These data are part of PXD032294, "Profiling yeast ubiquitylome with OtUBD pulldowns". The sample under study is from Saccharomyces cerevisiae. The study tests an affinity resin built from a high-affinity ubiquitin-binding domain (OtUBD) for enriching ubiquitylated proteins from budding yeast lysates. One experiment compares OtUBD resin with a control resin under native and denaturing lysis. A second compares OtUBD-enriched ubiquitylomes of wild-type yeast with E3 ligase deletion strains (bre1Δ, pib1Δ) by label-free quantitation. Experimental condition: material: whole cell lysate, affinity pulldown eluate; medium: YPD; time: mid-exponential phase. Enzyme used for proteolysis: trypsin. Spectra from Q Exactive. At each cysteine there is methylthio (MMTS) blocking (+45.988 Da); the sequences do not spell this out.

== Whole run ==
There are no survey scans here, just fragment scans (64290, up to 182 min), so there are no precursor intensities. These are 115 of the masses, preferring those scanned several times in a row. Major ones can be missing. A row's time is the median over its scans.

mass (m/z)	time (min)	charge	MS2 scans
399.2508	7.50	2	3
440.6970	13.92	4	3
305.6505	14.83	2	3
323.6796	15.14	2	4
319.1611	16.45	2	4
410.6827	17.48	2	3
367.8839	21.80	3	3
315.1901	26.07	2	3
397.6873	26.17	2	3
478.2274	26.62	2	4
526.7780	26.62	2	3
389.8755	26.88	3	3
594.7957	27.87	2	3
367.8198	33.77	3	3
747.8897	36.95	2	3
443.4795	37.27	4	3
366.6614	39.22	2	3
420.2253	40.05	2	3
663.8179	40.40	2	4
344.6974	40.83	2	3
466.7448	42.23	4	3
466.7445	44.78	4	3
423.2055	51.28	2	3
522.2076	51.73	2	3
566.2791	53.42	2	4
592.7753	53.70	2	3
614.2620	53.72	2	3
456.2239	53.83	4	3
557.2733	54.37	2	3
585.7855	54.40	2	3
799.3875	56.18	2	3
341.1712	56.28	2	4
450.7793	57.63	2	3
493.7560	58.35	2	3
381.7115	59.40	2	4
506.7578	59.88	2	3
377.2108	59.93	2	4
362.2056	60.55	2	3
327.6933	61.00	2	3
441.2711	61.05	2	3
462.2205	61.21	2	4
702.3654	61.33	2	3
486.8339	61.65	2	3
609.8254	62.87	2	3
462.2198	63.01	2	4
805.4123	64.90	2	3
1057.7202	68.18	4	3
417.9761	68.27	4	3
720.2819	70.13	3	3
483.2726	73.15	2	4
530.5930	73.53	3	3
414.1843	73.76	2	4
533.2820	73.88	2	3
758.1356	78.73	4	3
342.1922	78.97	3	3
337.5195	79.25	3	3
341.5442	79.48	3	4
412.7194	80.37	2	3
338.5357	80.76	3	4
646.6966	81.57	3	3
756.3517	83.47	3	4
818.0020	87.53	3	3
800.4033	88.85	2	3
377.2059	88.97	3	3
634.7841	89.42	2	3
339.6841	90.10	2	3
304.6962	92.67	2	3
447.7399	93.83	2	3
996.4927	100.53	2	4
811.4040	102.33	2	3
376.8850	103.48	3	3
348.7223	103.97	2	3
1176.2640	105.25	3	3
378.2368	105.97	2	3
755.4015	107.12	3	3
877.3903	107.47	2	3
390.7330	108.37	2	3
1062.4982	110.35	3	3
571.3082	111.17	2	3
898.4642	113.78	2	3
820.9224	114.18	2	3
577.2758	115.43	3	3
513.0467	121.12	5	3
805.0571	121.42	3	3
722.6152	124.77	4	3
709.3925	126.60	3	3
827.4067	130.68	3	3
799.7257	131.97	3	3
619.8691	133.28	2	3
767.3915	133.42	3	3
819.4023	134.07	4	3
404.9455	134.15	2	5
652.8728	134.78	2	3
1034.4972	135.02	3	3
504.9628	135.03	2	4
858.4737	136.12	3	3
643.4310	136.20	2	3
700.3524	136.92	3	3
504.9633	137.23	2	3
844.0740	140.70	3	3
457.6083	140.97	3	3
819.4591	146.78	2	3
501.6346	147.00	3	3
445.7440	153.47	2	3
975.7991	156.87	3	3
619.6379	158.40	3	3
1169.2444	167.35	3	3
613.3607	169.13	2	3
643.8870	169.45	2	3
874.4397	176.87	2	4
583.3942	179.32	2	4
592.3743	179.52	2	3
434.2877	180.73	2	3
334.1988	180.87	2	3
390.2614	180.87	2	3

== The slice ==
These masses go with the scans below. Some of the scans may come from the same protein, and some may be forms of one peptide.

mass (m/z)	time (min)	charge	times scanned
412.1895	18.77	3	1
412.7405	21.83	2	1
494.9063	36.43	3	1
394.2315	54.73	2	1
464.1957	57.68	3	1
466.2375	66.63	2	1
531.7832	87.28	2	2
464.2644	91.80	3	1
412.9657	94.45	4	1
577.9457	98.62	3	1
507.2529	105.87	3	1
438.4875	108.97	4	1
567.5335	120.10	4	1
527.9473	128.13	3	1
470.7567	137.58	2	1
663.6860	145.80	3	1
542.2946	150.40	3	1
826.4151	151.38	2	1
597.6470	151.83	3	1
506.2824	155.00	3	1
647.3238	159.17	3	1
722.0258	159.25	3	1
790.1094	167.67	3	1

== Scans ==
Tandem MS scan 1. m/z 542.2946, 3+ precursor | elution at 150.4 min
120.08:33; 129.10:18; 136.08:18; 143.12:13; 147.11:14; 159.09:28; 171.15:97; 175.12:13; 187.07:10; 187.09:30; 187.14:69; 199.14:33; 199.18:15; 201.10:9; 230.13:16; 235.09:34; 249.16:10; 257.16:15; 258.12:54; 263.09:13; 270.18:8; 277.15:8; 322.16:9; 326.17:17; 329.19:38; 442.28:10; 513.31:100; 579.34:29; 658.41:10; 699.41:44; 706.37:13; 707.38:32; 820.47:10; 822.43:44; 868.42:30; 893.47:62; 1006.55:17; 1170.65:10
Proposed sequence: VVAWYLAGWHIGPR - 99%
From: Oxysterol-binding protein homolog 7 (OSH7, P38755)
Peak identities:
120.08:33 <n/a>; 129.10:18 <n/a>; 136.08:18 <immonium Y>; 143.12:13 <n/a>; 147.11:14 <n/a>; 159.09:28 <immonium W>; 171.15:97 <a2+>; 175.12:13 <y1+>; 187.07:10 <n/a>; 187.09:30 <n/a>; 187.14:69 <n/a>; 199.14:33 <b2+>; 199.18:15 <n/a>; 201.10:9 <n/a>; 230.13:16 <n/a>; 235.09:34 <n/a>; 249.16:10 <n/a>; 257.16:15 <n/a>; 258.12:54 <n/a>; 263.09:13 <n/a>; 270.18:8 <b3+>; 277.15:8 <n/a>; 322.16:9 <n/a>; 326.17:17 <n/a>; 329.19:38 <y3+>; 442.28:10 <y4+>; 513.31:100 <n/a>; 579.34:29 <y5+>; 658.41:10 <n/a>; 699.41:44 <n/a>; 706.37:13 <n/a>; 707.38:32 <n/a>; 820.47:10 <n/a>; 822.43:44 <y7+>; 868.42:30 <n/a>; 893.47:62 <y8+>; 1006.55:17 <y9+>; 1170.65:10 <n/a>

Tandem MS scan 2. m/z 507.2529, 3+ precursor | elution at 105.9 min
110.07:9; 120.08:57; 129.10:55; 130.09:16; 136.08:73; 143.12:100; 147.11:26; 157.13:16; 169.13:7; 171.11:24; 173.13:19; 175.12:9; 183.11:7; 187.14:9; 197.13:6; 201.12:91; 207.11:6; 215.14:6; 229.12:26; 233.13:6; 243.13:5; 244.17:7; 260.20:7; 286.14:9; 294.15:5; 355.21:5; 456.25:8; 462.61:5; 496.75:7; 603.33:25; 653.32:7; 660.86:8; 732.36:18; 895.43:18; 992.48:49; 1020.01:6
Proposed sequence: GLDIEPYEFTHAK - 99%
From: F-actin-capping protein subunit alpha (CAP1, P28495)
Peak identities:
110.07:9 <immonium H>; 120.08:57 <immonium F>; 129.10:55 <y1-H2O+>; 130.09:16 <y1-NH3+>; 136.08:73 <immonium Y>; 143.12:100 <a2+>; 147.11:26 <y1+>; 157.13:16 <n/a>; 169.13:7 <n/a>; 171.11:24 <b2+>; 173.13:19 <n/a>; 175.12:9 <n/a>; 183.11:7 <n/a>; 187.14:9 <n/a>; 197.13:6 <n/a>; 201.12:91 <y2-NH3+>; 207.11:6 <n/a>; 215.14:6 <int(IE-CO)>; 229.12:26 <int(LD)>; 233.13:6 <n/a>; 243.13:5 <int(IE)>; 244.17:7 <n/a>; 260.20:7 <n/a>; 286.14:9 <b3+>; 294.15:5 <n/a>; 355.21:5 <y3+>; 456.25:8 <y4+>; 462.61:5 <n/a>; 496.75:7 <y8++>; 603.33:25 <y5+>; 653.32:7 <n/a>; 660.86:8 <n/a>; 732.36:18 <y6+>; 895.43:18 <y7+>; 992.48:49 <y8+>; 1020.01:6 <n/a>

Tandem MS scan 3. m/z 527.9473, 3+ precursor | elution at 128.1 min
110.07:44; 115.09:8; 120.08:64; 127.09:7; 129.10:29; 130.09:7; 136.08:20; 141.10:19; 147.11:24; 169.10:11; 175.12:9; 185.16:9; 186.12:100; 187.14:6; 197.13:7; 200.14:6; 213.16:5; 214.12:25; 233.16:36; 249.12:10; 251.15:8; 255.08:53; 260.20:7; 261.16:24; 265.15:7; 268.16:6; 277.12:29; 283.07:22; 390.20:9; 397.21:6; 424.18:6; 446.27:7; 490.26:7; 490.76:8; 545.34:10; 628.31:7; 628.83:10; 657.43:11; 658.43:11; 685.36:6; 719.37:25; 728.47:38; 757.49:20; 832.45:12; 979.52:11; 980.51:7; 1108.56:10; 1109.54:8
Proposed sequence: NVIFEFLSNKNEK - 99%
From: SVF1-like protein YDR222W (YDR222W, Q04925)
Peak identities:
110.07:44 <n/a>; 115.09:8 <n/a>; 120.08:64 <immonium F>; 127.09:7 <n/a>; 129.10:29 <y1-H2O+>; 130.09:7 <y1-NH3+>; 136.08:20 <n/a>; 141.10:19 <n/a>; 147.11:24 <y1+>; 169.10:11 <n/a>; 175.12:9 <n/a>; 185.16:9 <n/a>; 186.12:100 <a2+>; 187.14:6 <n/a>; 197.13:7 <n/a>; 200.14:6 <n/a>; 213.16:5 <n/a>; 214.12:25 <b2+>; 233.16:36 <n/a>; 249.12:10 <n/a>; 251.15:8 <n/a>; 255.08:53 <n/a>; 260.20:7 <n/a>; 261.16:24 <n/a>; 265.15:7 <n/a>; 268.16:6 <n/a>; 277.12:29 <n/a>; 283.07:22 <n/a>; 390.20:9 <y3+>; 397.21:6 <n/a>; 424.18:6 <int(FEF)>; 446.27:7 <n/a>; 490.26:7 <y8++>; 490.76:8 <y8++ iso1>; 545.34:10 <n/a>; 628.31:7 <y10++>; 628.83:10 <n/a>; 657.43:11 <n/a>; 658.43:11 <n/a>; 685.36:6 <n/a>; 719.37:25 <y6+>; 728.47:38 <n/a>; 757.49:20 <n/a>; 832.45:12 <y7+>; 979.52:11 <y8+>; 980.51:7 <n/a>; 1108.56:10 <y9+>; 1109.54:8 <n/a>

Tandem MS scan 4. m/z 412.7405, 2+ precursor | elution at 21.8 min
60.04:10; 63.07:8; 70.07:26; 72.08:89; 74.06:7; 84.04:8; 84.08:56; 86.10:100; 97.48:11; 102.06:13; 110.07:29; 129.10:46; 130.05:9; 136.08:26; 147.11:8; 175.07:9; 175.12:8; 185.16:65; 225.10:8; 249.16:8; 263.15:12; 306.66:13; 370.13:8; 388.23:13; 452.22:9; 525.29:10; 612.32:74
Proposed sequence: VISHNVR - 90%
From: AMP deaminase (AMD1, P15274)
Peak identities:
60.04:10 <immonium S>; 63.07:8 <n/a>; 70.07:26 <n/a>; 72.08:89 <immonium V>; 74.06:7 <n/a>; 84.04:8 <n/a>; 84.08:56 <n/a>; 86.10:100 <immonium L/I>; 97.48:11 <n/a>; 102.06:13 <n/a>; 110.07:29 <immonium H>; 129.10:46 <n/a>; 130.05:9 <n/a>; 136.08:26 <n/a>; 147.11:8 <n/a>; 175.07:9 <n/a>; 175.12:8 <y1+>; 185.16:65 <a2+>; 225.10:8 <int(SH)>; 249.16:8 <n/a>; 263.15:12 <y4++>; 306.66:13 <y5++>; 370.13:8 <n/a>; 388.23:13 <y3+>; 452.22:9 <n/a>; 525.29:10 <y4+>; 612.32:74 <y5+>

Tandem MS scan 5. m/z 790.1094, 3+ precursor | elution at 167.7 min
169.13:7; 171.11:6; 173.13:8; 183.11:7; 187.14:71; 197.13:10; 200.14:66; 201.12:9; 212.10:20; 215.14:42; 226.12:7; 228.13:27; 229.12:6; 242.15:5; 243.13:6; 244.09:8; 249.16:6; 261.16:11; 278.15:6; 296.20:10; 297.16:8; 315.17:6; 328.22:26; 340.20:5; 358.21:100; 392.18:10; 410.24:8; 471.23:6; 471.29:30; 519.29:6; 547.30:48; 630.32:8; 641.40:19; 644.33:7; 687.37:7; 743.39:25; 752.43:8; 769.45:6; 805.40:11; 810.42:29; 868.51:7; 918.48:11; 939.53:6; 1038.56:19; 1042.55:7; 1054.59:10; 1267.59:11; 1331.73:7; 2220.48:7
Proposed sequence: NISLTDVPVVYLDAVQGLLPNK - 99%
From: SVF1-like protein YDR222W (YDR222W, Q04925)
Peak identities:
169.13:7 <int(VP-CO)>; 171.11:6 <int(AV)>; 173.13:8 <int(IS-CO)>; 183.11:7 <int(IS-H2O)>; 187.14:71 <int(LT-CO)>; 197.13:10 <int(VP)>; 200.14:66 <a2+>; 201.12:9 <int(IS)>; 212.10:20 <int(PN)>; 215.14:42 <int(LT)>; 226.12:7 <n/a>; 228.13:27 <b2+>; 229.12:6 <int(LD)>; 242.15:5 <n/a>; 243.13:6 <n/a>; 244.09:8 <n/a>; 249.16:6 <n/a>; 261.16:11 <y2+>; 278.15:6 <n/a>; 296.20:10 <int(VPV)>; 297.16:8 <b3-H2O+>; 315.17:6 <b3+>; 328.22:26 <n/a>; 340.20:5 <y3-H2O+>; 358.21:100 <y3+>; 392.18:10 <int(YLD)>; 410.24:8 <b4-H2O+>; 471.23:6 <n/a>; 471.29:30 <y4+>; 519.29:6 <n/a>; 547.30:48 <n/a>; 630.32:8 <n/a>; 641.40:19 <y6+>; 644.33:7 <b6+>; 687.37:7 <int(PVVYLD)>; 743.39:25 <b7+>; 752.43:8 <y7-NH3+>; 769.45:6 <y7+>; 805.40:11 <n/a>; 810.42:29 <n/a>; 868.51:7 <y8+>; 918.48:11 <n/a>; 939.53:6 <n/a>; 1038.56:19 <n/a>; 1042.55:7 <n/a>; 1054.59:10 <y10+>; 1267.59:11 <n/a>; 1331.73:7 <n/a>; 2220.48:7 <n/a>

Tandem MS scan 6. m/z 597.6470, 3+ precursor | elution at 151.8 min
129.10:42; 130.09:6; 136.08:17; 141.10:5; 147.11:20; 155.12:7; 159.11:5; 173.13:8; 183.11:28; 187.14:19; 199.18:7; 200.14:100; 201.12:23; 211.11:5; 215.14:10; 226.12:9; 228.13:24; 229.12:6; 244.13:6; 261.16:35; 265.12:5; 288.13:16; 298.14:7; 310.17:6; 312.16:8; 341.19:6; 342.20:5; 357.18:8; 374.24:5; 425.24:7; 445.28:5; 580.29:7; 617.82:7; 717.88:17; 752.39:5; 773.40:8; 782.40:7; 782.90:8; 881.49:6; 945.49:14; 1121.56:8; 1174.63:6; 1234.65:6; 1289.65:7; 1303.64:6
Proposed sequence: NLESLIEDRFEALNK - 99%
From: Ubiquitin ligase-binding protein BUL2 (BUL2, Q03758)
Peak identities:
129.10:42 <y1-H2O+>; 130.09:6 <y1-NH3+>; 136.08:17 <n/a>; 141.10:5 <n/a>; 147.11:20 <y1+>; 155.12:7 <n/a>; 159.11:5 <n/a>; 173.13:8 <int(SL-CO)>; 183.11:28 <int(SL-H2O)>; 187.14:19 <n/a>; 199.18:7 <n/a>; 200.14:100 <a2+>; 201.12:23 <int(SL)>; 211.11:5 <b2-NH3+>; 215.14:10 <n/a>; 226.12:9 <n/a>; 228.13:24 <b2+>; 229.12:6 <n/a>; 244.13:6 <y2-NH3+>; 261.16:35 <y2+>; 265.12:5 <n/a>; 288.13:16 <n/a>; 298.14:7 <n/a>; 310.17:6 <n/a>; 312.16:8 <n/a>; 341.19:6 <n/a>; 342.20:5 <n/a>; 357.18:8 <b3+>; 374.24:5 <y3+>; 425.24:7 <n/a>; 445.28:5 <y4+>; 580.29:7 <n/a>; 617.82:7 <y10++>; 717.88:17 <y12++>; 752.39:5 <n/a>; 773.40:8 <y13-H2O++>; 782.40:7 <y13++>; 782.90:8 <y13++ iso1>; 881.49:6 <n/a>; 945.49:14 <n/a>; 1121.56:8 <y9+>; 1174.63:6 <n/a>; 1234.65:6 <y10+>; 1289.65:7 <n/a>; 1303.64:6 <n/a>

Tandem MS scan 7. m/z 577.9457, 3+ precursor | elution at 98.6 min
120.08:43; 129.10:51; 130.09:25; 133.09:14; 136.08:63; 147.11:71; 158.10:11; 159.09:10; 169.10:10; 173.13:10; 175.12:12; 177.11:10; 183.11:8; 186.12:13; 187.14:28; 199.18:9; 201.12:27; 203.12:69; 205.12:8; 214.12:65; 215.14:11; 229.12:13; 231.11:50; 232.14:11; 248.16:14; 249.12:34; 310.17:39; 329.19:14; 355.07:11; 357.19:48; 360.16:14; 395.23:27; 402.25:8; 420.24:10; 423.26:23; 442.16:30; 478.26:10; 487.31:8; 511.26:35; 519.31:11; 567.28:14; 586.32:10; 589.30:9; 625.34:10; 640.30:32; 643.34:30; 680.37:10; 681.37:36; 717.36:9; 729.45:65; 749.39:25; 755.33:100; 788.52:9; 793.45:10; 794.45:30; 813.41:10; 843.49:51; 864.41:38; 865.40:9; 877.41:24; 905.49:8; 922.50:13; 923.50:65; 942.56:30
Proposed sequence: RAEPGEDLDYYIYK - 99%
From: Oxysterol-binding protein homolog 7 (OSH7, P38755)
Peak identities:
120.08:43 <n/a>; 129.10:51 <y1-H2O+>; 130.09:25 <y1-NH3+>; 133.09:14 <n/a>; 136.08:63 <immonium Y>; 147.11:71 <y1+>; 158.10:11 <n/a>; 159.09:10 <n/a>; 169.10:10 <n/a>; 173.13:10 <n/a>; 175.12:12 <n/a>; 177.11:10 <n/a>; 183.11:8 <n/a>; 186.12:13 <n/a>; 187.14:28 <n/a>; 199.18:9 <n/a>; 201.12:27 <n/a>; 203.12:69 <n/a>; 205.12:8 <n/a>; 214.12:65 <n/a>; 215.14:11 <n/a>; 229.12:13 <n/a>; 231.11:50 <n/a>; 232.14:11 <n/a>; 248.16:14 <n/a>; 249.12:34 <n/a>; 310.17:39 <y2+>; 329.19:14 <a3+>; 355.07:11 <n/a>; 357.19:48 <b3+>; 360.16:14 <n/a>; 395.23:27 <n/a>; 402.25:8 <n/a>; 420.24:10 <n/a>; 423.26:23 <y3+>; 442.16:30 <int(DYY)>; 478.26:10 <n/a>; 487.31:8 <n/a>; 511.26:35 <b5+>; 519.31:11 <n/a>; 567.28:14 <n/a>; 586.32:10 <y4+>; 589.30:9 <n/a>; 625.34:10 <n/a>; 640.30:32 <b6+>; 643.34:30 <n/a>; 680.37:10 <n/a>; 681.37:36 <n/a>; 717.36:9 <n/a>; 729.45:65 <n/a>; 749.39:25 <y5+>; 755.33:100 <b7+>; 788.52:9 <n/a>; 793.45:10 <n/a>; 794.45:30 <n/a>; 813.41:10 <n/a>; 843.49:51 <n/a>; 864.41:38 <y6+>; 865.40:9 <n/a>; 877.41:24 <n/a>; 905.49:8 <n/a>; 922.50:13 <n/a>; 923.50:65 <n/a>; 942.56:30 <n/a>

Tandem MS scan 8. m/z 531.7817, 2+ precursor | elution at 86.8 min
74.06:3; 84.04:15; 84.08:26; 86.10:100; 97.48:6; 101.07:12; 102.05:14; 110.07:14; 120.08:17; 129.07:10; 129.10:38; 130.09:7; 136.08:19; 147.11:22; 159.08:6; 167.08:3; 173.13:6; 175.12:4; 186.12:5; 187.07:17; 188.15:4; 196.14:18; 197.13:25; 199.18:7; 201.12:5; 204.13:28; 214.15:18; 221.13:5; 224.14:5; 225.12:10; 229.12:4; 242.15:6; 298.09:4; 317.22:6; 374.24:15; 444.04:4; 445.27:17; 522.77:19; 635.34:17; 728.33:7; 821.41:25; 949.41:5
Proposed sequence: unidentified

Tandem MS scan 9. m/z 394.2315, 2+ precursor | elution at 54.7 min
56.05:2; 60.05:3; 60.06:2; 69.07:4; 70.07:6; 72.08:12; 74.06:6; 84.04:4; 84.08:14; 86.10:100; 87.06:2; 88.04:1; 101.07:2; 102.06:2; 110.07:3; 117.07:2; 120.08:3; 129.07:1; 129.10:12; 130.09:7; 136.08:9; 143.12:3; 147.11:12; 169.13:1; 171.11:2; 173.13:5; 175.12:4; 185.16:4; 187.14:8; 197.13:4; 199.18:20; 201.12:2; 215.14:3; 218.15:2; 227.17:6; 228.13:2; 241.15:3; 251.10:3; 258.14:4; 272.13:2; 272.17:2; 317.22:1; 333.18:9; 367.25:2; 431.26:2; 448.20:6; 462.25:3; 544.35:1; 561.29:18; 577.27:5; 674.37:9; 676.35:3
Proposed sequence: ILLDGEK - 99%
From: tRNA threonylcarbamoyladenosine dehydratase 1 (TCD1, P38756)
Peak identities:
56.05:2 <n/a>; 60.05:3 <n/a>; 60.06:2 <n/a>; 69.07:4 <n/a>; 70.07:6 <n/a>; 72.08:12 <n/a>; 74.06:6 <n/a>; 84.04:4 <immonium E-H2O>; 84.08:14 <immonium K-NH3>; 86.10:100 <immonium L/I>; 87.06:2 <n/a>; 88.04:1 <immonium D>; 101.07:2 <n/a>; 102.06:2 <immonium E>; 110.07:3 <n/a>; 117.07:2 <n/a>; 120.08:3 <n/a>; 129.07:1 <n/a>; 129.10:12 <y1-H2O+>; 130.09:7 <y1-NH3+>; 136.08:9 <n/a>; 143.12:3 <n/a>; 147.11:12 <y1+>; 169.13:1 <n/a>; 171.11:2 <n/a>; 173.13:5 <n/a>; 175.12:4 <n/a>; 185.16:4 <n/a>; 187.14:8 <n/a>; 197.13:4 <n/a>; 199.18:20 <a2+>; 201.12:2 <n/a>; 215.14:3 <n/a>; 218.15:2 <n/a>; 227.17:6 <b2+>; 228.13:2 <n/a>; 241.15:3 <n/a>; 251.10:3 <n/a>; 258.14:4 <y2-H2O+>; 272.13:2 <n/a>; 272.17:2 <n/a>; 317.22:1 <n/a>; 333.18:9 <y3+>; 367.25:2 <n/a>; 431.26:2 <n/a>; 448.20:6 <y4+>; 462.25:3 <n/a>; 544.35:1 <n/a>; 561.29:18 <y5+>; 577.27:5 <n/a>; 674.37:9 <y6+>; 676.35:3 <n/a>

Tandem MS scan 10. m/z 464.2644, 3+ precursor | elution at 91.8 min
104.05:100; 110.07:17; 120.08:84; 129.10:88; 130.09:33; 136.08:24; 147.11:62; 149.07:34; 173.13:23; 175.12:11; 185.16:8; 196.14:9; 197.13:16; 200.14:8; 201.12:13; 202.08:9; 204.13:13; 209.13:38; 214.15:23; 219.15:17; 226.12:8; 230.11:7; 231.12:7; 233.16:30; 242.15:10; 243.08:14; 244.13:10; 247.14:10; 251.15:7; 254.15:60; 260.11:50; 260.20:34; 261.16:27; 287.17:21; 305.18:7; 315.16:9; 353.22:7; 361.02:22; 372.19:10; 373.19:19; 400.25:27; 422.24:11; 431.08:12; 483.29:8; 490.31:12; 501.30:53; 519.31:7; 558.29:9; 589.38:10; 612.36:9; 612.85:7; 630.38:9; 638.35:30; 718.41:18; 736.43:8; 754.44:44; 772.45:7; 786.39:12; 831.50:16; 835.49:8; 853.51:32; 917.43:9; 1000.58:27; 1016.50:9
Proposed sequence: ISNDKLEVMVIK selected as M+2 - 90%
From: Importin beta-like protein KAP122 (KAP122, P32767)
Peak identities:
104.05:100 <immonium M>; 110.07:17 <n/a>; 120.08:84 <n/a>; 129.10:88 <y1-H2O+>; 130.09:33 <y1-NH3+>; 136.08:24 <n/a>; 147.11:62 <y1+>; 149.07:34 <n/a>; 173.13:23 <a2+>; 175.12:11 <n/a>; 185.16:8 <n/a>; 196.14:9 <n/a>; 197.13:16 <n/a>; 200.14:8 <n/a>; 201.12:13 <b2+>; 202.08:9 <n/a>; 204.13:13 <n/a>; 209.13:38 <n/a>; 214.15:23 <n/a>; 219.15:17 <n/a>; 226.12:8 <n/a>; 230.11:7 <n/a>; 231.12:7 <n/a>; 233.16:30 <n/a>; 242.15:10 <n/a>; 243.08:14 <n/a>; 244.13:10 <n/a>; 247.14:10 <n/a>; 251.15:7 <n/a>; 254.15:60 <n/a>; 260.11:50 <n/a>; 260.20:34 <y2+>; 261.16:27 <n/a>; 287.17:21 <a3+>; 305.18:7 <n/a>; 315.16:9 <b3+>; 353.22:7 <n/a>; 361.02:22 <n/a>; 372.19:10 <n/a>; 373.19:19 <n/a>; 400.25:27 <n/a>; 422.24:11 <n/a>; 431.08:12 <n/a>; 483.29:8 <n/a>; 490.31:12 <y4+>; 501.30:53 <n/a>; 519.31:7 <n/a>; 558.29:9 <b5+>; 589.38:10 <y5+>; 612.36:9 <n/a>; 612.85:7 <n/a>; 630.38:9 <n/a>; 638.35:30 <y11++>; 718.41:18 <y6+>; 736.43:8 <n/a>; 754.44:44 <n/a>; 772.45:7 <n/a>; 786.39:12 <n/a>; 831.50:16 <y7+>; 835.49:8 <n/a>; 853.51:32 <n/a>; 917.43:9 <n/a>; 1000.58:27 <n/a>; 1016.50:9 <n/a>

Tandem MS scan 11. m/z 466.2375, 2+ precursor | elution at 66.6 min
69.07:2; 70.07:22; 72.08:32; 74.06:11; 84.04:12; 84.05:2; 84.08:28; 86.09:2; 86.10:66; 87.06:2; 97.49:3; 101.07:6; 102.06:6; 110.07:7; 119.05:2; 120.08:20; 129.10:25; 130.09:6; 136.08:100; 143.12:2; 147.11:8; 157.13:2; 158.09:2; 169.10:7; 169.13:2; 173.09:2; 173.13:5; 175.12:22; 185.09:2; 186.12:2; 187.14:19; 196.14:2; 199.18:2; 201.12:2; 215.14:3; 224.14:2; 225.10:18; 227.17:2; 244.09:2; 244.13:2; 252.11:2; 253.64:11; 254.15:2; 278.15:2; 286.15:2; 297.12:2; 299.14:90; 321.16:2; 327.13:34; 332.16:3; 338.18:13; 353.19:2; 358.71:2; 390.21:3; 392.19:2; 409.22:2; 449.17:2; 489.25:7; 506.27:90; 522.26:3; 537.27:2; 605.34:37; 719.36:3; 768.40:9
Proposed sequence: YYVPAYR - 99%
From: Suppressor of lethality of KEX2 GAS1 double null mutant protein 1 (SKG1, P36169)
Peak identities:
69.07:2 <n/a>; 70.07:22 <immonium P>; 72.08:32 <immonium V>; 74.06:11 <n/a>; 84.04:12 <n/a>; 84.05:2 <n/a>; 84.08:28 <n/a>; 86.09:2 <n/a>; 86.10:66 <n/a>; 87.06:2 <n/a>; 97.49:3 <n/a>; 101.07:6 <n/a>; 102.06:6 <n/a>; 110.07:7 <n/a>; 119.05:2 <n/a>; 120.08:20 <n/a>; 129.10:25 <n/a>; 130.09:6 <n/a>; 136.08:100 <immonium Y>; 143.12:2 <n/a>; 147.11:8 <n/a>; 157.13:2 <n/a>; 158.09:2 <y1-NH3+>; 169.10:7 <int(PA)>; 169.13:2 <n/a>; 173.09:2 <n/a>; 173.13:5 <n/a>; 175.12:22 <y1+>; 185.09:2 <n/a>; 186.12:2 <n/a>; 187.14:19 <n/a>; 196.14:2 <n/a>; 199.18:2 <n/a>; 201.12:2 <n/a>; 215.14:3 <n/a>; 224.14:2 <n/a>; 225.10:18 <n/a>; 227.17:2 <n/a>; 244.09:2 <n/a>; 244.13:2 <n/a>; 252.11:2 <n/a>; 253.64:11 <y4++>; 254.15:2 <n/a>; 278.15:2 <n/a>; 286.15:2 <n/a>; 297.12:2 <n/a>; 299.14:90 <a2+>; 321.16:2 <y2-NH3+>; 327.13:34 <b2+>; 332.16:3 <int(PAY)>; 338.18:13 <y2+>; 353.19:2 <n/a>; 358.71:2 <n/a>; 390.21:3 <n/a>; 392.19:2 <y3-NH3+>; 409.22:2 <y3+>; 449.17:2 <n/a>; 489.25:7 <y4-NH3+>; 506.27:90 <y4+>; 522.26:3 <n/a>; 537.27:2 <n/a>; 605.34:37 <y5+>; 719.36:3 <n/a>; 768.40:9 <y6+>

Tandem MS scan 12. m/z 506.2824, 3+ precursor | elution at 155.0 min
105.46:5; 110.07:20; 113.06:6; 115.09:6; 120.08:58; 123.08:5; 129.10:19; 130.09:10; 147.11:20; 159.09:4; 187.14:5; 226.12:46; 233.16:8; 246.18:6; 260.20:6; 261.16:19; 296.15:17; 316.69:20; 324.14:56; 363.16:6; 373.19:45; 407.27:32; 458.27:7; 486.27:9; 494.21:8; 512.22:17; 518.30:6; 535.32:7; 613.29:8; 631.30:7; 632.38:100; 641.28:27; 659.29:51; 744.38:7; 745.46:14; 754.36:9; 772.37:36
Proposed sequence: HWTSFILPQFLK - 99%
From: Importin beta-like protein KAP122 (KAP122, P32767)
Peak identities:
105.46:5 <n/a>; 110.07:20 <immonium H>; 113.06:6 <n/a>; 115.09:6 <n/a>; 120.08:58 <immonium F>; 123.08:5 <n/a>; 129.10:19 <y1-H2O+>; 130.09:10 <y1-NH3+>; 147.11:20 <y1+>; 159.09:4 <immonium W>; 187.14:5 <n/a>; 226.12:46 <int(PQ)>; 233.16:8 <int(FI-CO)>; 246.18:6 <n/a>; 260.20:6 <y2+>; 261.16:19 <int(FI)>; 296.15:17 <a2+>; 316.69:20 <y5++>; 324.14:56 <b2+>; 363.16:6 <n/a>; 373.19:45 <int(PQF)>; 407.27:32 <y3+>; 458.27:7 <n/a>; 486.27:9 <int(LPQF)>; 494.21:8 <b4-H2O+>; 512.22:17 <b4+>; 518.30:6 <y4-NH3+>; 535.32:7 <y4+>; 613.29:8 <n/a>; 631.30:7 <n/a>; 632.38:100 <y5+>; 641.28:27 <b5-H2O+>; 659.29:51 <b5+>; 744.38:7 <a6+>; 745.46:14 <y6+>; 754.36:9 <b6-H2O+>; 772.37:36 <b6+>

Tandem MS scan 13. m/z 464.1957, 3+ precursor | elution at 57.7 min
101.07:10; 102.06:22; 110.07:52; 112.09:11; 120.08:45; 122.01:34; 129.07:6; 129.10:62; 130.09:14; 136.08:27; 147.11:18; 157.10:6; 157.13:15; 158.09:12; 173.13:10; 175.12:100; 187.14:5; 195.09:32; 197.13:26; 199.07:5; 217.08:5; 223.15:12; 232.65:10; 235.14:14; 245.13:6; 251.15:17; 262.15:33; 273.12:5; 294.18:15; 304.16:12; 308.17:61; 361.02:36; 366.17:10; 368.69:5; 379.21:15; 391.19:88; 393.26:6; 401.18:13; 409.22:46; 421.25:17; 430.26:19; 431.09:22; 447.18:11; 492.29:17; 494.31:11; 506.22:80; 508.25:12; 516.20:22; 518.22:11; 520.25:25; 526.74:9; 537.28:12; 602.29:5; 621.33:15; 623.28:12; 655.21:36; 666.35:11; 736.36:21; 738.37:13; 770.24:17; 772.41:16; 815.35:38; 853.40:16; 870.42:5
Proposed sequence: IGHLAEDCDSER - 99%
From: Zinc finger protein GIS2 (GIS2, P53849)
Peak identities:
101.07:10 <n/a>; 102.06:22 <immonium E>; 110.07:52 <immonium H>; 112.09:11 <immonium R-NH3>; 120.08:45 <n/a>; 122.01:34 <n/a>; 129.07:6 <n/a>; 129.10:62 <n/a>; 130.09:14 <n/a>; 136.08:27 <n/a>; 147.11:18 <n/a>; 157.10:6 <n/a>; 157.13:15 <n/a>; 158.09:12 <y1-NH3+>; 173.13:10 <n/a>; 175.12:100 <y1+>; 187.14:5 <n/a>; 195.09:32 <n/a>; 197.13:26 <n/a>; 199.07:5 <n/a>; 217.08:5 <n/a>; 223.15:12 <n/a>; 232.65:10 <n/a>; 235.14:14 <n/a>; 245.13:6 <n/a>; 251.15:17 <n/a>; 262.15:33 <n/a>; 273.12:5 <n/a>; 294.18:15 <n/a>; 304.16:12 <y2+>; 308.17:61 <b3+>; 361.02:36 <n/a>; 366.17:10 <n/a>; 368.69:5 <b7++>; 379.21:15 <int(GHLA)>; 391.19:88 <y3+>; 393.26:6 <a4+>; 401.18:13 <n/a>; 409.22:46 <n/a>; 421.25:17 <b4+>; 430.26:19 <n/a>; 431.09:22 <n/a>; 447.18:11 <n/a>; 492.29:17 <b5+>; 494.31:11 <n/a>; 506.22:80 <y4+>; 508.25:12 <n/a>; 516.20:22 <n/a>; 518.22:11 <n/a>; 520.25:25 <n/a>; 526.74:9 <n/a>; 537.28:12 <n/a>; 602.29:5 <n/a>; 621.33:15 <b6+>; 623.28:12 <n/a>; 655.21:36 <y5+>; 666.35:11 <n/a>; 736.36:21 <b7+>; 738.37:13 <n/a>; 770.24:17 <y6+>; 772.41:16 <n/a>; 815.35:38 <n/a>; 853.40:16 <n/a>; 870.42:5 <n/a>

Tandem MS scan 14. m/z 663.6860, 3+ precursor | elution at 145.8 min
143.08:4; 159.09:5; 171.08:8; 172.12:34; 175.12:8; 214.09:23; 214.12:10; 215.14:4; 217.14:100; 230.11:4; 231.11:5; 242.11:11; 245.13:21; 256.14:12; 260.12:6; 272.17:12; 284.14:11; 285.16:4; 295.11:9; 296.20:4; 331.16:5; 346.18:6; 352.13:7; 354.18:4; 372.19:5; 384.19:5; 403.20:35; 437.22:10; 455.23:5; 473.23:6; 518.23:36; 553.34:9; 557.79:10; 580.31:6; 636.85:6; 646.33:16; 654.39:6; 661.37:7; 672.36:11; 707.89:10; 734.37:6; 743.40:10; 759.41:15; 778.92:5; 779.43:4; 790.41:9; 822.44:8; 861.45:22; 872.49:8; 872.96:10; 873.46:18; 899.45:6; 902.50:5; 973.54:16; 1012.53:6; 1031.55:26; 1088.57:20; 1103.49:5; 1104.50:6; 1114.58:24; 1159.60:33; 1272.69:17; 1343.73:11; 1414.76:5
Proposed sequence: MTISAKSRHLALGTDMTR - 80%; alternatively MITSAKSRHLALGTDMTR - 10%
From: Probable electron transfer flavoprotein-ubiquinone oxidoreductase, mitochondrial (CIR2, Q08822), if the peptide is right
Peak identities (first sequence):
143.08:4 <n/a>; 159.09:5 <n/a>; 171.08:8 <n/a>; 172.12:34 <n/a>; 175.12:8 <y1+>; 214.09:23 <n/a>; 214.12:10 <n/a>; 215.14:4 <n/a>; 217.14:100 <n/a>; 230.11:4 <n/a>; 231.11:5 <n/a>; 242.11:11 <n/a>; 245.13:21 <n/a>; 256.14:12 <n/a>; 260.12:6 <n/a>; 272.17:12 <n/a>; 284.14:11 <n/a>; 285.16:4 <n/a>; 295.11:9 <n/a>; 296.20:4 <n/a>; 331.16:5 <n/a>; 346.18:6 <b3+>; 352.13:7 <n/a>; 354.18:4 <n/a>; 372.19:5 <n/a>; 384.19:5 <n/a>; 403.20:35 <n/a>; 437.22:10 <n/a>; 455.23:5 <n/a>; 473.23:6 <n/a>; 518.23:36 <n/a>; 553.34:9 <n/a>; 557.79:10 <n/a>; 580.31:6 <n/a>; 636.85:6 <n/a>; 646.33:16 <n/a>; 654.39:6 <n/a>; 661.37:7 <n/a>; 672.36:11 <n/a>; 707.89:10 <n/a>; 734.37:6 <n/a>; 743.40:10 <y13++>; 759.41:15 <n/a>; 778.92:5 <y14++>; 779.43:4 <n/a>; 790.41:9 <n/a>; 822.44:8 <y15++>; 861.45:22 <n/a>; 872.49:8 <n/a>; 872.96:10 <n/a>; 873.46:18 <n/a>; 899.45:6 <b17-NH3++>; 902.50:5 <n/a>; 973.54:16 <n/a>; 1012.53:6 <b9+>; 1031.55:26 <n/a>; 1088.57:20 <n/a>; 1103.49:5 <n/a>; 1104.50:6 <n/a>; 1114.58:24 <n/a>; 1159.60:33 <n/a>; 1272.69:17 <n/a>; 1343.73:11 <n/a>; 1414.76:5 <n/a>

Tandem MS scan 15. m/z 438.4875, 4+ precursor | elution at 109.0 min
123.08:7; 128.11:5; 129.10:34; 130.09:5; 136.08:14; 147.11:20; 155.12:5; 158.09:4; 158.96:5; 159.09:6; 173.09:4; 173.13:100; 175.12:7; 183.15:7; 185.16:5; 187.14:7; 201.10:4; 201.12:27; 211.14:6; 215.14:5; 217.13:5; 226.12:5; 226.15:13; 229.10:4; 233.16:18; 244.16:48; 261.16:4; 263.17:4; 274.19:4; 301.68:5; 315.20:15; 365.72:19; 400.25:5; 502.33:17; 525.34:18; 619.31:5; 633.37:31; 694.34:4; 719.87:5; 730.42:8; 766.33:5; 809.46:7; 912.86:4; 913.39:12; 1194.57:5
Proposed sequence: TVLFDTHQHFPLAPK - 90%
From: Oxysterol-binding protein homolog 7 (OSH7, P38755)
Peak identities:
123.08:7 <n/a>; 128.11:5 <n/a>; 129.10:34 <y1-H2O+>; 130.09:5 <y1-NH3+>; 136.08:14 <n/a>; 147.11:20 <y1+>; 155.12:5 <n/a>; 158.09:4 <n/a>; 158.96:5 <n/a>; 159.09:6 <n/a>; 173.09:4 <n/a>; 173.13:100 <a2+>; 175.12:7 <n/a>; 183.15:7 <int(PL-CO)>; 185.16:5 <n/a>; 187.14:7 <n/a>; 201.10:4 <n/a>; 201.12:27 <b2+>; 211.14:6 <int(PL)>; 215.14:5 <n/a>; 217.13:5 <n/a>; 226.12:5 <n/a>; 226.15:13 <y2-H2O+>; 229.10:4 <n/a>; 233.16:18 <int(LF-CO)>; 244.16:48 <y2+>; 261.16:4 <int(LF)>; 263.17:4 <y5++>; 274.19:4 <n/a>; 301.68:5 <n/a>; 315.20:15 <y3+>; 365.72:19 <n/a>; 400.25:5 <n/a>; 502.33:17 <n/a>; 525.34:18 <y5+>; 619.31:5 <n/a>; 633.37:31 <n/a>; 694.34:4 <n/a>; 719.87:5 <n/a>; 730.42:8 <n/a>; 766.33:5 <n/a>; 809.46:7 <y7+>; 912.86:4 <n/a>; 913.39:12 <n/a>; 1194.57:5 <n/a>

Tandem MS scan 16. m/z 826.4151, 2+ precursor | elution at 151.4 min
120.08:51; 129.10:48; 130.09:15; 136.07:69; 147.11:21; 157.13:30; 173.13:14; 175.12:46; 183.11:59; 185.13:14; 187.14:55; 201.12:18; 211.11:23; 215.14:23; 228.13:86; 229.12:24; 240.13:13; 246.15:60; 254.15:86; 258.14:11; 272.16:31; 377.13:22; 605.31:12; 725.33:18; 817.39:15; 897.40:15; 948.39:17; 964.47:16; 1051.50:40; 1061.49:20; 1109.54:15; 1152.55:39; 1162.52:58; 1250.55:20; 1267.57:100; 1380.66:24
Proposed sequence: LSAIDTSFDDLLDAR - 99%
From: Mitochondrial distribution and morphology protein 30 (MDM30, Q05930)
Peak identities:
120.08:51 <immonium F>; 129.10:48 <n/a>; 130.09:15 <n/a>; 136.07:69 <n/a>; 147.11:21 <n/a>; 157.13:30 <int(AI-CO)>; 173.13:14 <a2+>; 175.12:46 <y1+>; 183.11:59 <b2-H2O+>; 185.13:14 <int(AI)>; 187.14:55 <n/a>; 201.12:18 <b2+>; 211.11:23 <n/a>; 215.14:23 <n/a>; 228.13:86 <n/a>; 229.12:24 <int(ID)>; 240.13:13 <n/a>; 246.15:60 <y2+>; 254.15:86 <b3-H2O+>; 258.14:11 <n/a>; 272.16:31 <b3+>; 377.13:22 <n/a>; 605.31:12 <n/a>; 725.33:18 <n/a>; 817.39:15 <y7+>; 897.40:15 <n/a>; 948.39:17 <n/a>; 964.47:16 <y8+>; 1051.50:40 <y9+>; 1061.49:20 <n/a>; 1109.54:15 <n/a>; 1152.55:39 <y10+>; 1162.52:58 <n/a>; 1250.55:20 <y11-NH3+>; 1267.57:100 <y11+>; 1380.66:24 <y12+>

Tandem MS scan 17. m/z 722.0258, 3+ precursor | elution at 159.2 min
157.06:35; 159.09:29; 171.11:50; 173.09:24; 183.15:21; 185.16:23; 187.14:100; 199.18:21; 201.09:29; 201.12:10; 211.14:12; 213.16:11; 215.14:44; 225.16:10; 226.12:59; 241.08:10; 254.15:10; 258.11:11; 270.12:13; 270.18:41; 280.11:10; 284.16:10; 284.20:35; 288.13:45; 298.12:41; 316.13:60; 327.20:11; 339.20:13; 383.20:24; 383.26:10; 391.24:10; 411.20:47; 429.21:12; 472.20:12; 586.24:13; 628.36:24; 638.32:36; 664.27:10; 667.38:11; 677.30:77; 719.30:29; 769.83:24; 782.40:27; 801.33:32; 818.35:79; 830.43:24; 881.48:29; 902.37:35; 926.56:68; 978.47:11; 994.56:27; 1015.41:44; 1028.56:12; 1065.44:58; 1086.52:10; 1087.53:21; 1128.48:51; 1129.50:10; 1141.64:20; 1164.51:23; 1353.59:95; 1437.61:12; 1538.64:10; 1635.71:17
Proposed sequence: EWLVAVLPQICNNPAGHEK - 90%
From: Importin beta-like protein KAP122 (KAP122, P32767)
Peak identities:
157.06:35 <n/a>; 159.09:29 <immonium W>; 171.11:50 <n/a>; 173.09:24 <n/a>; 183.15:21 <n/a>; 185.16:23 <n/a>; 187.14:100 <n/a>; 199.18:21 <n/a>; 201.09:29 <n/a>; 201.12:10 <n/a>; 211.14:12 <n/a>; 213.16:11 <n/a>; 215.14:44 <n/a>; 225.16:10 <n/a>; 226.12:59 <int(PAG)>; 241.08:10 <n/a>; 254.15:10 <n/a>; 258.11:11 <n/a>; 270.12:13 <n/a>; 270.18:41 <int(VAV)>; 280.11:10 <n/a>; 284.16:10 <n/a>; 284.20:35 <int(LVA)>; 288.13:45 <a2+>; 298.12:41 <b2-H2O+>; 316.13:60 <b2+>; 327.20:11 <n/a>; 339.20:13 <int(LPQ)>; 383.20:24 <n/a>; 383.26:10 <int(LVAV)>; 391.24:10 <n/a>; 411.20:47 <b3-H2O+>; 429.21:12 <b3+>; 472.20:12 <n/a>; 586.24:13 <n/a>; 628.36:24 <n/a>; 638.32:36 <y6+>; 664.27:10 <n/a>; 667.38:11 <n/a>; 677.30:77 <y12++>; 719.30:29 <n/a>; 769.83:24 <n/a>; 782.40:27 <n/a>; 801.33:32 <n/a>; 818.35:79 <n/a>; 830.43:24 <n/a>; 881.48:29 <n/a>; 902.37:35 <n/a>; 926.56:68 <n/a>; 978.47:11 <n/a>; 994.56:27 <n/a>; 1015.41:44 <y9+>; 1028.56:12 <n/a>; 1065.44:58 <n/a>; 1086.52:10 <n/a>; 1087.53:21 <n/a>; 1128.48:51 <y10+>; 1129.50:10 <n/a>; 1141.64:20 <n/a>; 1164.51:23 <n/a>; 1353.59:95 <y12+>; 1437.61:12 <n/a>; 1538.64:10 <n/a>; 1635.71:17 <n/a>

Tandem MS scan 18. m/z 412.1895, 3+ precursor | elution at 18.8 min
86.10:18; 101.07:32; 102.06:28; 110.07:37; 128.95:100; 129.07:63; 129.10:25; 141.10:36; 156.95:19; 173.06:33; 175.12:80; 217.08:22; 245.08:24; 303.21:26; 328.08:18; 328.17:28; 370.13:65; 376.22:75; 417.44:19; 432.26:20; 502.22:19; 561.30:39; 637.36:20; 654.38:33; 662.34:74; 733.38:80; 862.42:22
Proposed sequence: AGDEEATEEKR - 99%
From: Enhancer of translation termination 1 (ETT1, Q08421)
Peak identities:
86.10:18 <n/a>; 101.07:32 <a2+>; 102.06:28 <immonium E>; 110.07:37 <n/a>; 128.95:100 <n/a>; 129.07:63 <b2+>; 129.10:25 <n/a>; 141.10:36 <n/a>; 156.95:19 <n/a>; 173.06:33 <int(GD)>; 175.12:80 <y1+>; 217.08:22 <int(DE-CO)>; 245.08:24 <int(DE)>; 303.21:26 <y2+>; 328.08:18 <n/a>; 328.17:28 <n/a>; 370.13:65 <n/a>; 376.22:75 <n/a>; 417.44:19 <n/a>; 432.26:20 <y3+>; 502.22:19 <n/a>; 561.30:39 <y4+>; 637.36:20 <n/a>; 654.38:33 <n/a>; 662.34:74 <y5+>; 733.38:80 <y6+>; 862.42:22 <y7+>

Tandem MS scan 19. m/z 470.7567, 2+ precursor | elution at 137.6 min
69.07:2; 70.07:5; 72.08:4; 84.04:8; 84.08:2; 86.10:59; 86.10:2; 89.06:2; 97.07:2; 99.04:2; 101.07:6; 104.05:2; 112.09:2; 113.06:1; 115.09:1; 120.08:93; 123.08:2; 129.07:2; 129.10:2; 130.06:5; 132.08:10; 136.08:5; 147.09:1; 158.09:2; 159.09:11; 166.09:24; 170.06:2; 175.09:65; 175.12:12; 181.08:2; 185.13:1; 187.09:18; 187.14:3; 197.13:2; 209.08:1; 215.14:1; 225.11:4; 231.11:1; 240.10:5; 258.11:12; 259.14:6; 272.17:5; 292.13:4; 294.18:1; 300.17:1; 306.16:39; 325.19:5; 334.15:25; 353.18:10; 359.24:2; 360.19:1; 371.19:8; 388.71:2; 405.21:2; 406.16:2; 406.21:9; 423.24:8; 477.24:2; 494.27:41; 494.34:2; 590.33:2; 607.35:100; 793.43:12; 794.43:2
Proposed sequence: FWLAFTR - 99%
From: Actin-related protein 2/3 complex subunit 3 (ARC18, Q05933)
Peak identities:
69.07:2 <n/a>; 70.07:5 <n/a>; 72.08:4 <n/a>; 84.04:8 <n/a>; 84.08:2 <n/a>; 86.10:59 <immonium L/I>; 86.10:2 <n/a>; 89.06:2 <n/a>; 97.07:2 <n/a>; 99.04:2 <n/a>; 101.07:6 <n/a>; 104.05:2 <n/a>; 112.09:2 <immonium R-NH3>; 113.06:1 <n/a>; 115.09:1 <n/a>; 120.08:93 <immonium F>; 123.08:2 <n/a>; 129.07:2 <n/a>; 129.10:2 <n/a>; 130.06:5 <n/a>; 132.08:10 <n/a>; 136.08:5 <n/a>; 147.09:1 <n/a>; 158.09:2 <y1-NH3+>; 159.09:11 <immonium W>; 166.09:24 <n/a>; 170.06:2 <n/a>; 175.09:65 <n/a>; 175.12:12 <y1+>; 181.08:2 <n/a>; 185.13:1 <int(LA)>; 187.09:18 <n/a>; 187.14:3 <n/a>; 197.13:2 <n/a>; 209.08:1 <n/a>; 215.14:1 <n/a>; 225.11:4 <n/a>; 231.11:1 <n/a>; 240.10:5 <n/a>; 258.11:12 <n/a>; 259.14:6 <y2-NH3+>; 272.17:5 <int(WL-CO)>; 292.13:4 <n/a>; 294.18:1 <n/a>; 300.17:1 <int(WL)>; 306.16:39 <a2+>; 325.19:5 <n/a>; 334.15:25 <b2+>; 353.18:10 <n/a>; 359.24:2 <n/a>; 360.19:1 <n/a>; 371.19:8 <n/a>; 388.71:2 <y6-NH3++>; 405.21:2 <n/a>; 406.16:2 <n/a>; 406.21:9 <y3-NH3+>; 423.24:8 <y3+>; 477.24:2 <y4-NH3+>; 494.27:41 <y4+>; 494.34:2 <n/a>; 590.33:2 <y5-NH3+>; 607.35:100 <y5+>; 793.43:12 <y6+>; 794.43:2 <n/a>

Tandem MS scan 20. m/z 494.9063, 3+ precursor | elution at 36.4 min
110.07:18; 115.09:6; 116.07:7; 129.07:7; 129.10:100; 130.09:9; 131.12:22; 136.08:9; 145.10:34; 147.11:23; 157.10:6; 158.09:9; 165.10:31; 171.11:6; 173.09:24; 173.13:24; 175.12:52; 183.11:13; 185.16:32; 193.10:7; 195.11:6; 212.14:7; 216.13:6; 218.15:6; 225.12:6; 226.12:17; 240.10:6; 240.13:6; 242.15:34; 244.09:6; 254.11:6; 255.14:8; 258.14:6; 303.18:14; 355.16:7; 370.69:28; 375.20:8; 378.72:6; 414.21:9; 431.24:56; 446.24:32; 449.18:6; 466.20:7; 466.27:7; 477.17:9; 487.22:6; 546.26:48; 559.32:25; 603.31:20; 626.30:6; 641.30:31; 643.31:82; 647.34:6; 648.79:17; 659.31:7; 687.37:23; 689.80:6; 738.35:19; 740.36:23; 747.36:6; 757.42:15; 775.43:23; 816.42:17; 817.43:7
Proposed sequence: none found

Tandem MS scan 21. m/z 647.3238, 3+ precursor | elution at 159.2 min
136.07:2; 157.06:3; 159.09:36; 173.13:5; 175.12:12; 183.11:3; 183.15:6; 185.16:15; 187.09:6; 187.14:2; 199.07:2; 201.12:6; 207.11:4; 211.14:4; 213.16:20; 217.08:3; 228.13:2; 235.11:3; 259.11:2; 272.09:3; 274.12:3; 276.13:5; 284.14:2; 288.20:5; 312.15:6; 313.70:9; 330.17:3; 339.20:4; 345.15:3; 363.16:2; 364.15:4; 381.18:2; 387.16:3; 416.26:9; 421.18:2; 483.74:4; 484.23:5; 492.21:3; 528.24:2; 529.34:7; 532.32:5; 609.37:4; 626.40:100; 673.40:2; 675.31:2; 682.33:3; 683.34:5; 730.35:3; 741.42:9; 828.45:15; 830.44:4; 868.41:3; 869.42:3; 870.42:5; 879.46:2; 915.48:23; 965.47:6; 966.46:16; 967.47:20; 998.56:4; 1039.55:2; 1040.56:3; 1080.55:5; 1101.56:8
Proposed sequence: LSEFQSFWSSDPLQIR - 99%
From: Importin beta-like protein KAP122 (KAP122, P32767)
Peak identities:
136.07:2 <n/a>; 157.06:3 <n/a>; 159.09:36 <immonium W>; 173.13:5 <a2+>; 175.12:12 <y1+>; 183.11:3 <b2-H2O+>; 183.15:6 <int(PL-CO)>; 185.16:15 <n/a>; 187.09:6 <n/a>; 187.14:2 <n/a>; 199.07:2 <int(SE-H2O)>; 201.12:6 <b2+>; 207.11:4 <int(SF-CO)>; 211.14:4 <int(PL)>; 213.16:20 <n/a>; 217.08:3 <int(SE)>; 228.13:2 <n/a>; 235.11:3 <int(SF)>; 259.11:2 <n/a>; 272.09:3 <n/a>; 274.12:3 <int(WS)>; 276.13:5 <int(FQ)>; 284.14:2 <n/a>; 288.20:5 <y2+>; 312.15:6 <b3-H2O+>; 313.70:9 <y5++>; 330.17:3 <n/a>; 339.20:4 <int(PLQ)>; 345.15:3 <int(FQS-H2O)>; 363.16:2 <int(FQS)>; 364.15:4 <int(SEF)>; 381.18:2 <n/a>; 387.16:3 <n/a>; 416.26:9 <y3+>; 421.18:2 <int(SFW)>; 483.74:4 <n/a>; 484.23:5 <n/a>; 492.21:3 <n/a>; 528.24:2 <n/a>; 529.34:7 <y4+>; 532.32:5 <n/a>; 609.37:4 <y5-NH3+>; 626.40:100 <y5+>; 673.40:2 <n/a>; 675.31:2 <n/a>; 682.33:3 <n/a>; 683.34:5 <n/a>; 730.35:3 <n/a>; 741.42:9 <y6+>; 828.45:15 <y7+>; 830.44:4 <n/a>; 868.41:3 <n/a>; 869.42:3 <n/a>; 870.42:5 <y14++>; 879.46:2 <n/a>; 915.48:23 <y8+>; 965.47:6 <n/a>; 966.46:16 <n/a>; 967.47:20 <n/a>; 998.56:4 <n/a>; 1039.55:2 <n/a>; 1040.56:3 <n/a>; 1080.55:5 <n/a>; 1101.56:8 <y9+>

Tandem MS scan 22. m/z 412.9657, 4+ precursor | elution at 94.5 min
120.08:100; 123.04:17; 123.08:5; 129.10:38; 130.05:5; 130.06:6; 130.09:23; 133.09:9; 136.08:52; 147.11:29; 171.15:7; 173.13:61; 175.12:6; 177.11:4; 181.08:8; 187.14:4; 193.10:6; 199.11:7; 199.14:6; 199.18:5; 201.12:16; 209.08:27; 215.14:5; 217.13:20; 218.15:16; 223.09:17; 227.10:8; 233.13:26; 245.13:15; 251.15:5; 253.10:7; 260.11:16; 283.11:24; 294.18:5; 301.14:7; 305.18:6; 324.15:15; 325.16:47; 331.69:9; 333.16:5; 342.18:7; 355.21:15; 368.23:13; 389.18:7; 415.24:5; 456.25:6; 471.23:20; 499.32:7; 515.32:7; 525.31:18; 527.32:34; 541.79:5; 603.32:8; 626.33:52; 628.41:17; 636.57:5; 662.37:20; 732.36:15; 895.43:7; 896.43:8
Proposed sequence: KGLDIEPYEFTHAK selected as M+1 - 99%
From: F-actin-capping protein subunit alpha (CAP1, P28495)
Peak identities:
120.08:100 <immonium F>; 123.04:17 <n/a>; 123.08:5 <n/a>; 129.10:38 <y1-H2O+>; 130.05:5 <n/a>; 130.06:6 <n/a>; 130.09:23 <y1-NH3+>; 133.09:9 <n/a>; 136.08:52 <immonium Y>; 147.11:29 <y1+>; 171.15:7 <n/a>; 173.13:61 <n/a>; 175.12:6 <n/a>; 177.11:4 <n/a>; 181.08:8 <n/a>; 187.14:4 <n/a>; 193.10:6 <n/a>; 199.11:7 <b4-NH3++>; 199.14:6 <n/a>; 199.18:5 <n/a>; 201.12:16 <y2-NH3+>; 209.08:27 <n/a>; 215.14:5 <n/a>; 217.13:20 <n/a>; 218.15:16 <y2+>; 223.09:17 <n/a>; 227.10:8 <n/a>; 233.13:26 <n/a>; 245.13:15 <n/a>; 251.15:5 <n/a>; 253.10:7 <n/a>; 260.11:16 <n/a>; 283.11:24 <n/a>; 294.18:5 <n/a>; 301.14:7 <n/a>; 305.18:6 <n/a>; 324.15:15 <n/a>; 325.16:47 <n/a>; 331.69:9 <n/a>; 333.16:5 <n/a>; 342.18:7 <n/a>; 355.21:15 <y3+>; 368.23:13 <n/a>; 389.18:7 <n/a>; 415.24:5 <n/a>; 456.25:6 <y4+>; 471.23:20 <n/a>; 499.32:7 <a5+>; 515.32:7 <n/a>; 525.31:18 <n/a>; 527.32:34 <b5+>; 541.79:5 <n/a>; 603.32:8 <y5+>; 626.33:52 <n/a>; 628.41:17 <n/a>; 636.57:5 <n/a>; 662.37:20 <n/a>; 732.36:15 <y6+>; 895.43:7 <y7+>; 896.43:8 <y7+ iso1>

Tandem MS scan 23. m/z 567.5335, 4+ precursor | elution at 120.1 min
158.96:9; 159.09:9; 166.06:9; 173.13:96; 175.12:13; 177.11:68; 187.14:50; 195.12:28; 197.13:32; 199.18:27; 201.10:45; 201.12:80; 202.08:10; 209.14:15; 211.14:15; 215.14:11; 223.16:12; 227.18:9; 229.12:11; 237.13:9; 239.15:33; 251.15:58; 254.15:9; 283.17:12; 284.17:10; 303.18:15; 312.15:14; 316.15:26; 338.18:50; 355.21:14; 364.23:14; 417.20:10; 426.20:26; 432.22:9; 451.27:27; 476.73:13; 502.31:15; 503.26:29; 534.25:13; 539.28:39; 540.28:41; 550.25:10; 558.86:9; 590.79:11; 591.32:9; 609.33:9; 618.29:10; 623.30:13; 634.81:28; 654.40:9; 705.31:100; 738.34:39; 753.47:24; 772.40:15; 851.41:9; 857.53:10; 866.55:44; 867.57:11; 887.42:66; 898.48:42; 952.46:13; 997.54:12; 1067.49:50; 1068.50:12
Proposed sequence: SLHLTGYDLSIDTLDMHAHK - 99%
From: AMP deaminase (AMD1, P15274)
Peak identities:
158.96:9 <n/a>; 159.09:9 <n/a>; 166.06:9 <n/a>; 173.13:96 <a2+>; 175.12:13 <n/a>; 177.11:68 <n/a>; 187.14:50 <n/a>; 195.12:28 <n/a>; 197.13:32 <n/a>; 199.18:27 <n/a>; 201.10:45 <n/a>; 201.12:80 <b2+>; 202.08:10 <n/a>; 209.14:15 <n/a>; 211.14:15 <n/a>; 215.14:11 <n/a>; 223.16:12 <n/a>; 227.18:9 <n/a>; 229.12:11 <n/a>; 237.13:9 <n/a>; 239.15:33 <n/a>; 251.15:58 <n/a>; 254.15:9 <n/a>; 283.17:12 <n/a>; 284.17:10 <y2+>; 303.18:15 <n/a>; 312.15:14 <y5++>; 316.15:26 <int(DLS)>; 338.18:50 <b3+>; 355.21:14 <y3+>; 364.23:14 <int(LHL)>; 417.20:10 <int(SIDT)>; 426.20:26 <n/a>; 432.22:9 <n/a>; 451.27:27 <b4+>; 476.73:13 <y8++>; 502.31:15 <n/a>; 503.26:29 <n/a>; 534.25:13 <y9++>; 539.28:39 <n/a>; 540.28:41 <n/a>; 550.25:10 <n/a>; 558.86:9 <n/a>; 590.79:11 <y10++>; 591.32:9 <b6-H2O+>; 609.33:9 <b6+>; 618.29:10 <n/a>; 623.30:13 <y5+>; 634.81:28 <n/a>; 654.40:9 <n/a>; 705.31:100 <n/a>; 738.34:39 <y6+>; 753.47:24 <n/a>; 772.40:15 <b7+>; 851.41:9 <y7+>; 857.53:10 <n/a>; 866.55:44 <n/a>; 867.57:11 <n/a>; 887.42:66 <b8+>; 898.48:42 <n/a>; 952.46:13 <y8+>; 997.54:12 <n/a>; 1067.49:50 <y9+>; 1068.50:12 <n/a>

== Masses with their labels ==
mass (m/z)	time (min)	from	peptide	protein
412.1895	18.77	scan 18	AGDEEATEEKR	ETT1
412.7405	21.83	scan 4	VISHNVR	AMD1
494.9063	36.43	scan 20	unassigned	-
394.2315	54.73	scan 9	ILLDGEK	TCD1
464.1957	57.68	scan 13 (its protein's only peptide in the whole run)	IGHLAEDCDSER	GIS2 (rests on one peptide)
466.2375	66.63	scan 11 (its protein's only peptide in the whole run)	YYVPAYR	SKG1 (rests on one peptide)
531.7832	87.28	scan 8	unassigned	-
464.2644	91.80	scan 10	ISNDKLEVMVIK selected as M+2	KAP122
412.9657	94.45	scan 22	KGLDIEPYEFTHAK selected as M+1	CAP1
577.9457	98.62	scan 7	RAEPGEDLDYYIYK	OSH7
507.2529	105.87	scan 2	GLDIEPYEFTHAK	CAP1
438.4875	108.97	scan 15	TVLFDTHQHFPLAPK	OSH7
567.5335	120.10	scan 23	SLHLTGYDLSIDTLDMHAHK	AMD1
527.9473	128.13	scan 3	NVIFEFLSNKNEK	YDR222W
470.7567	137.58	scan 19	FWLAFTR	ARC18
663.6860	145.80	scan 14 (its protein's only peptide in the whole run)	MTISAKSRHLALGTDMTR (uncertain)	CIR2, if the peptide is right (rests on one peptide)
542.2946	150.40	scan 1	VVAWYLAGWHIGPR	OSH7
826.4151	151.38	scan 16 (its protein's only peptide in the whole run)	LSAIDTSFDDLLDAR	MDM30 (rests on one peptide)
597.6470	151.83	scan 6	NLESLIEDRFEALNK	BUL2
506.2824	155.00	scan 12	HWTSFILPQFLK	KAP122
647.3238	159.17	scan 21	LSEFQSFWSSDPLQIR	KAP122
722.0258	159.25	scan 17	EWLVAVLPQICNNPAGHEK	KAP122
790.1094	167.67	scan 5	NISLTDVPVVYLDAVQGLLPNK	YDR222W

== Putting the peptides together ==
- Scans 1, 7 and 15: 3 peptides of Oxysterol-binding protein homolog 7 (OSH7, P38755). These scans cover residues 109-122, 302-316 and 379-392 of its 437 residues.
- Scans 2 and 22: 2 peptides of F-actin-capping protein subunit alpha (CAP1, P28495). These scans cover residues 92-105 of its 268 residues.
- Scans 3 and 5: 2 peptides of SVF1-like protein YDR222W (YDR222W, Q04925). These scans cover residues 148-160 and 252-273 of its 415 residues.
- Scans 4 and 23: 2 peptides of AMP deaminase (AMD1, P15274). These scans cover residues 406-425 and 507-513 of its 810 residues.
- Scans 10, 12, 17 and 21: 4 peptides of Importin beta-like protein KAP122 (KAP122, P32767). These scans cover residues 652-663, 786-801, 938-949 and 1030-1048 of its 1081 residues.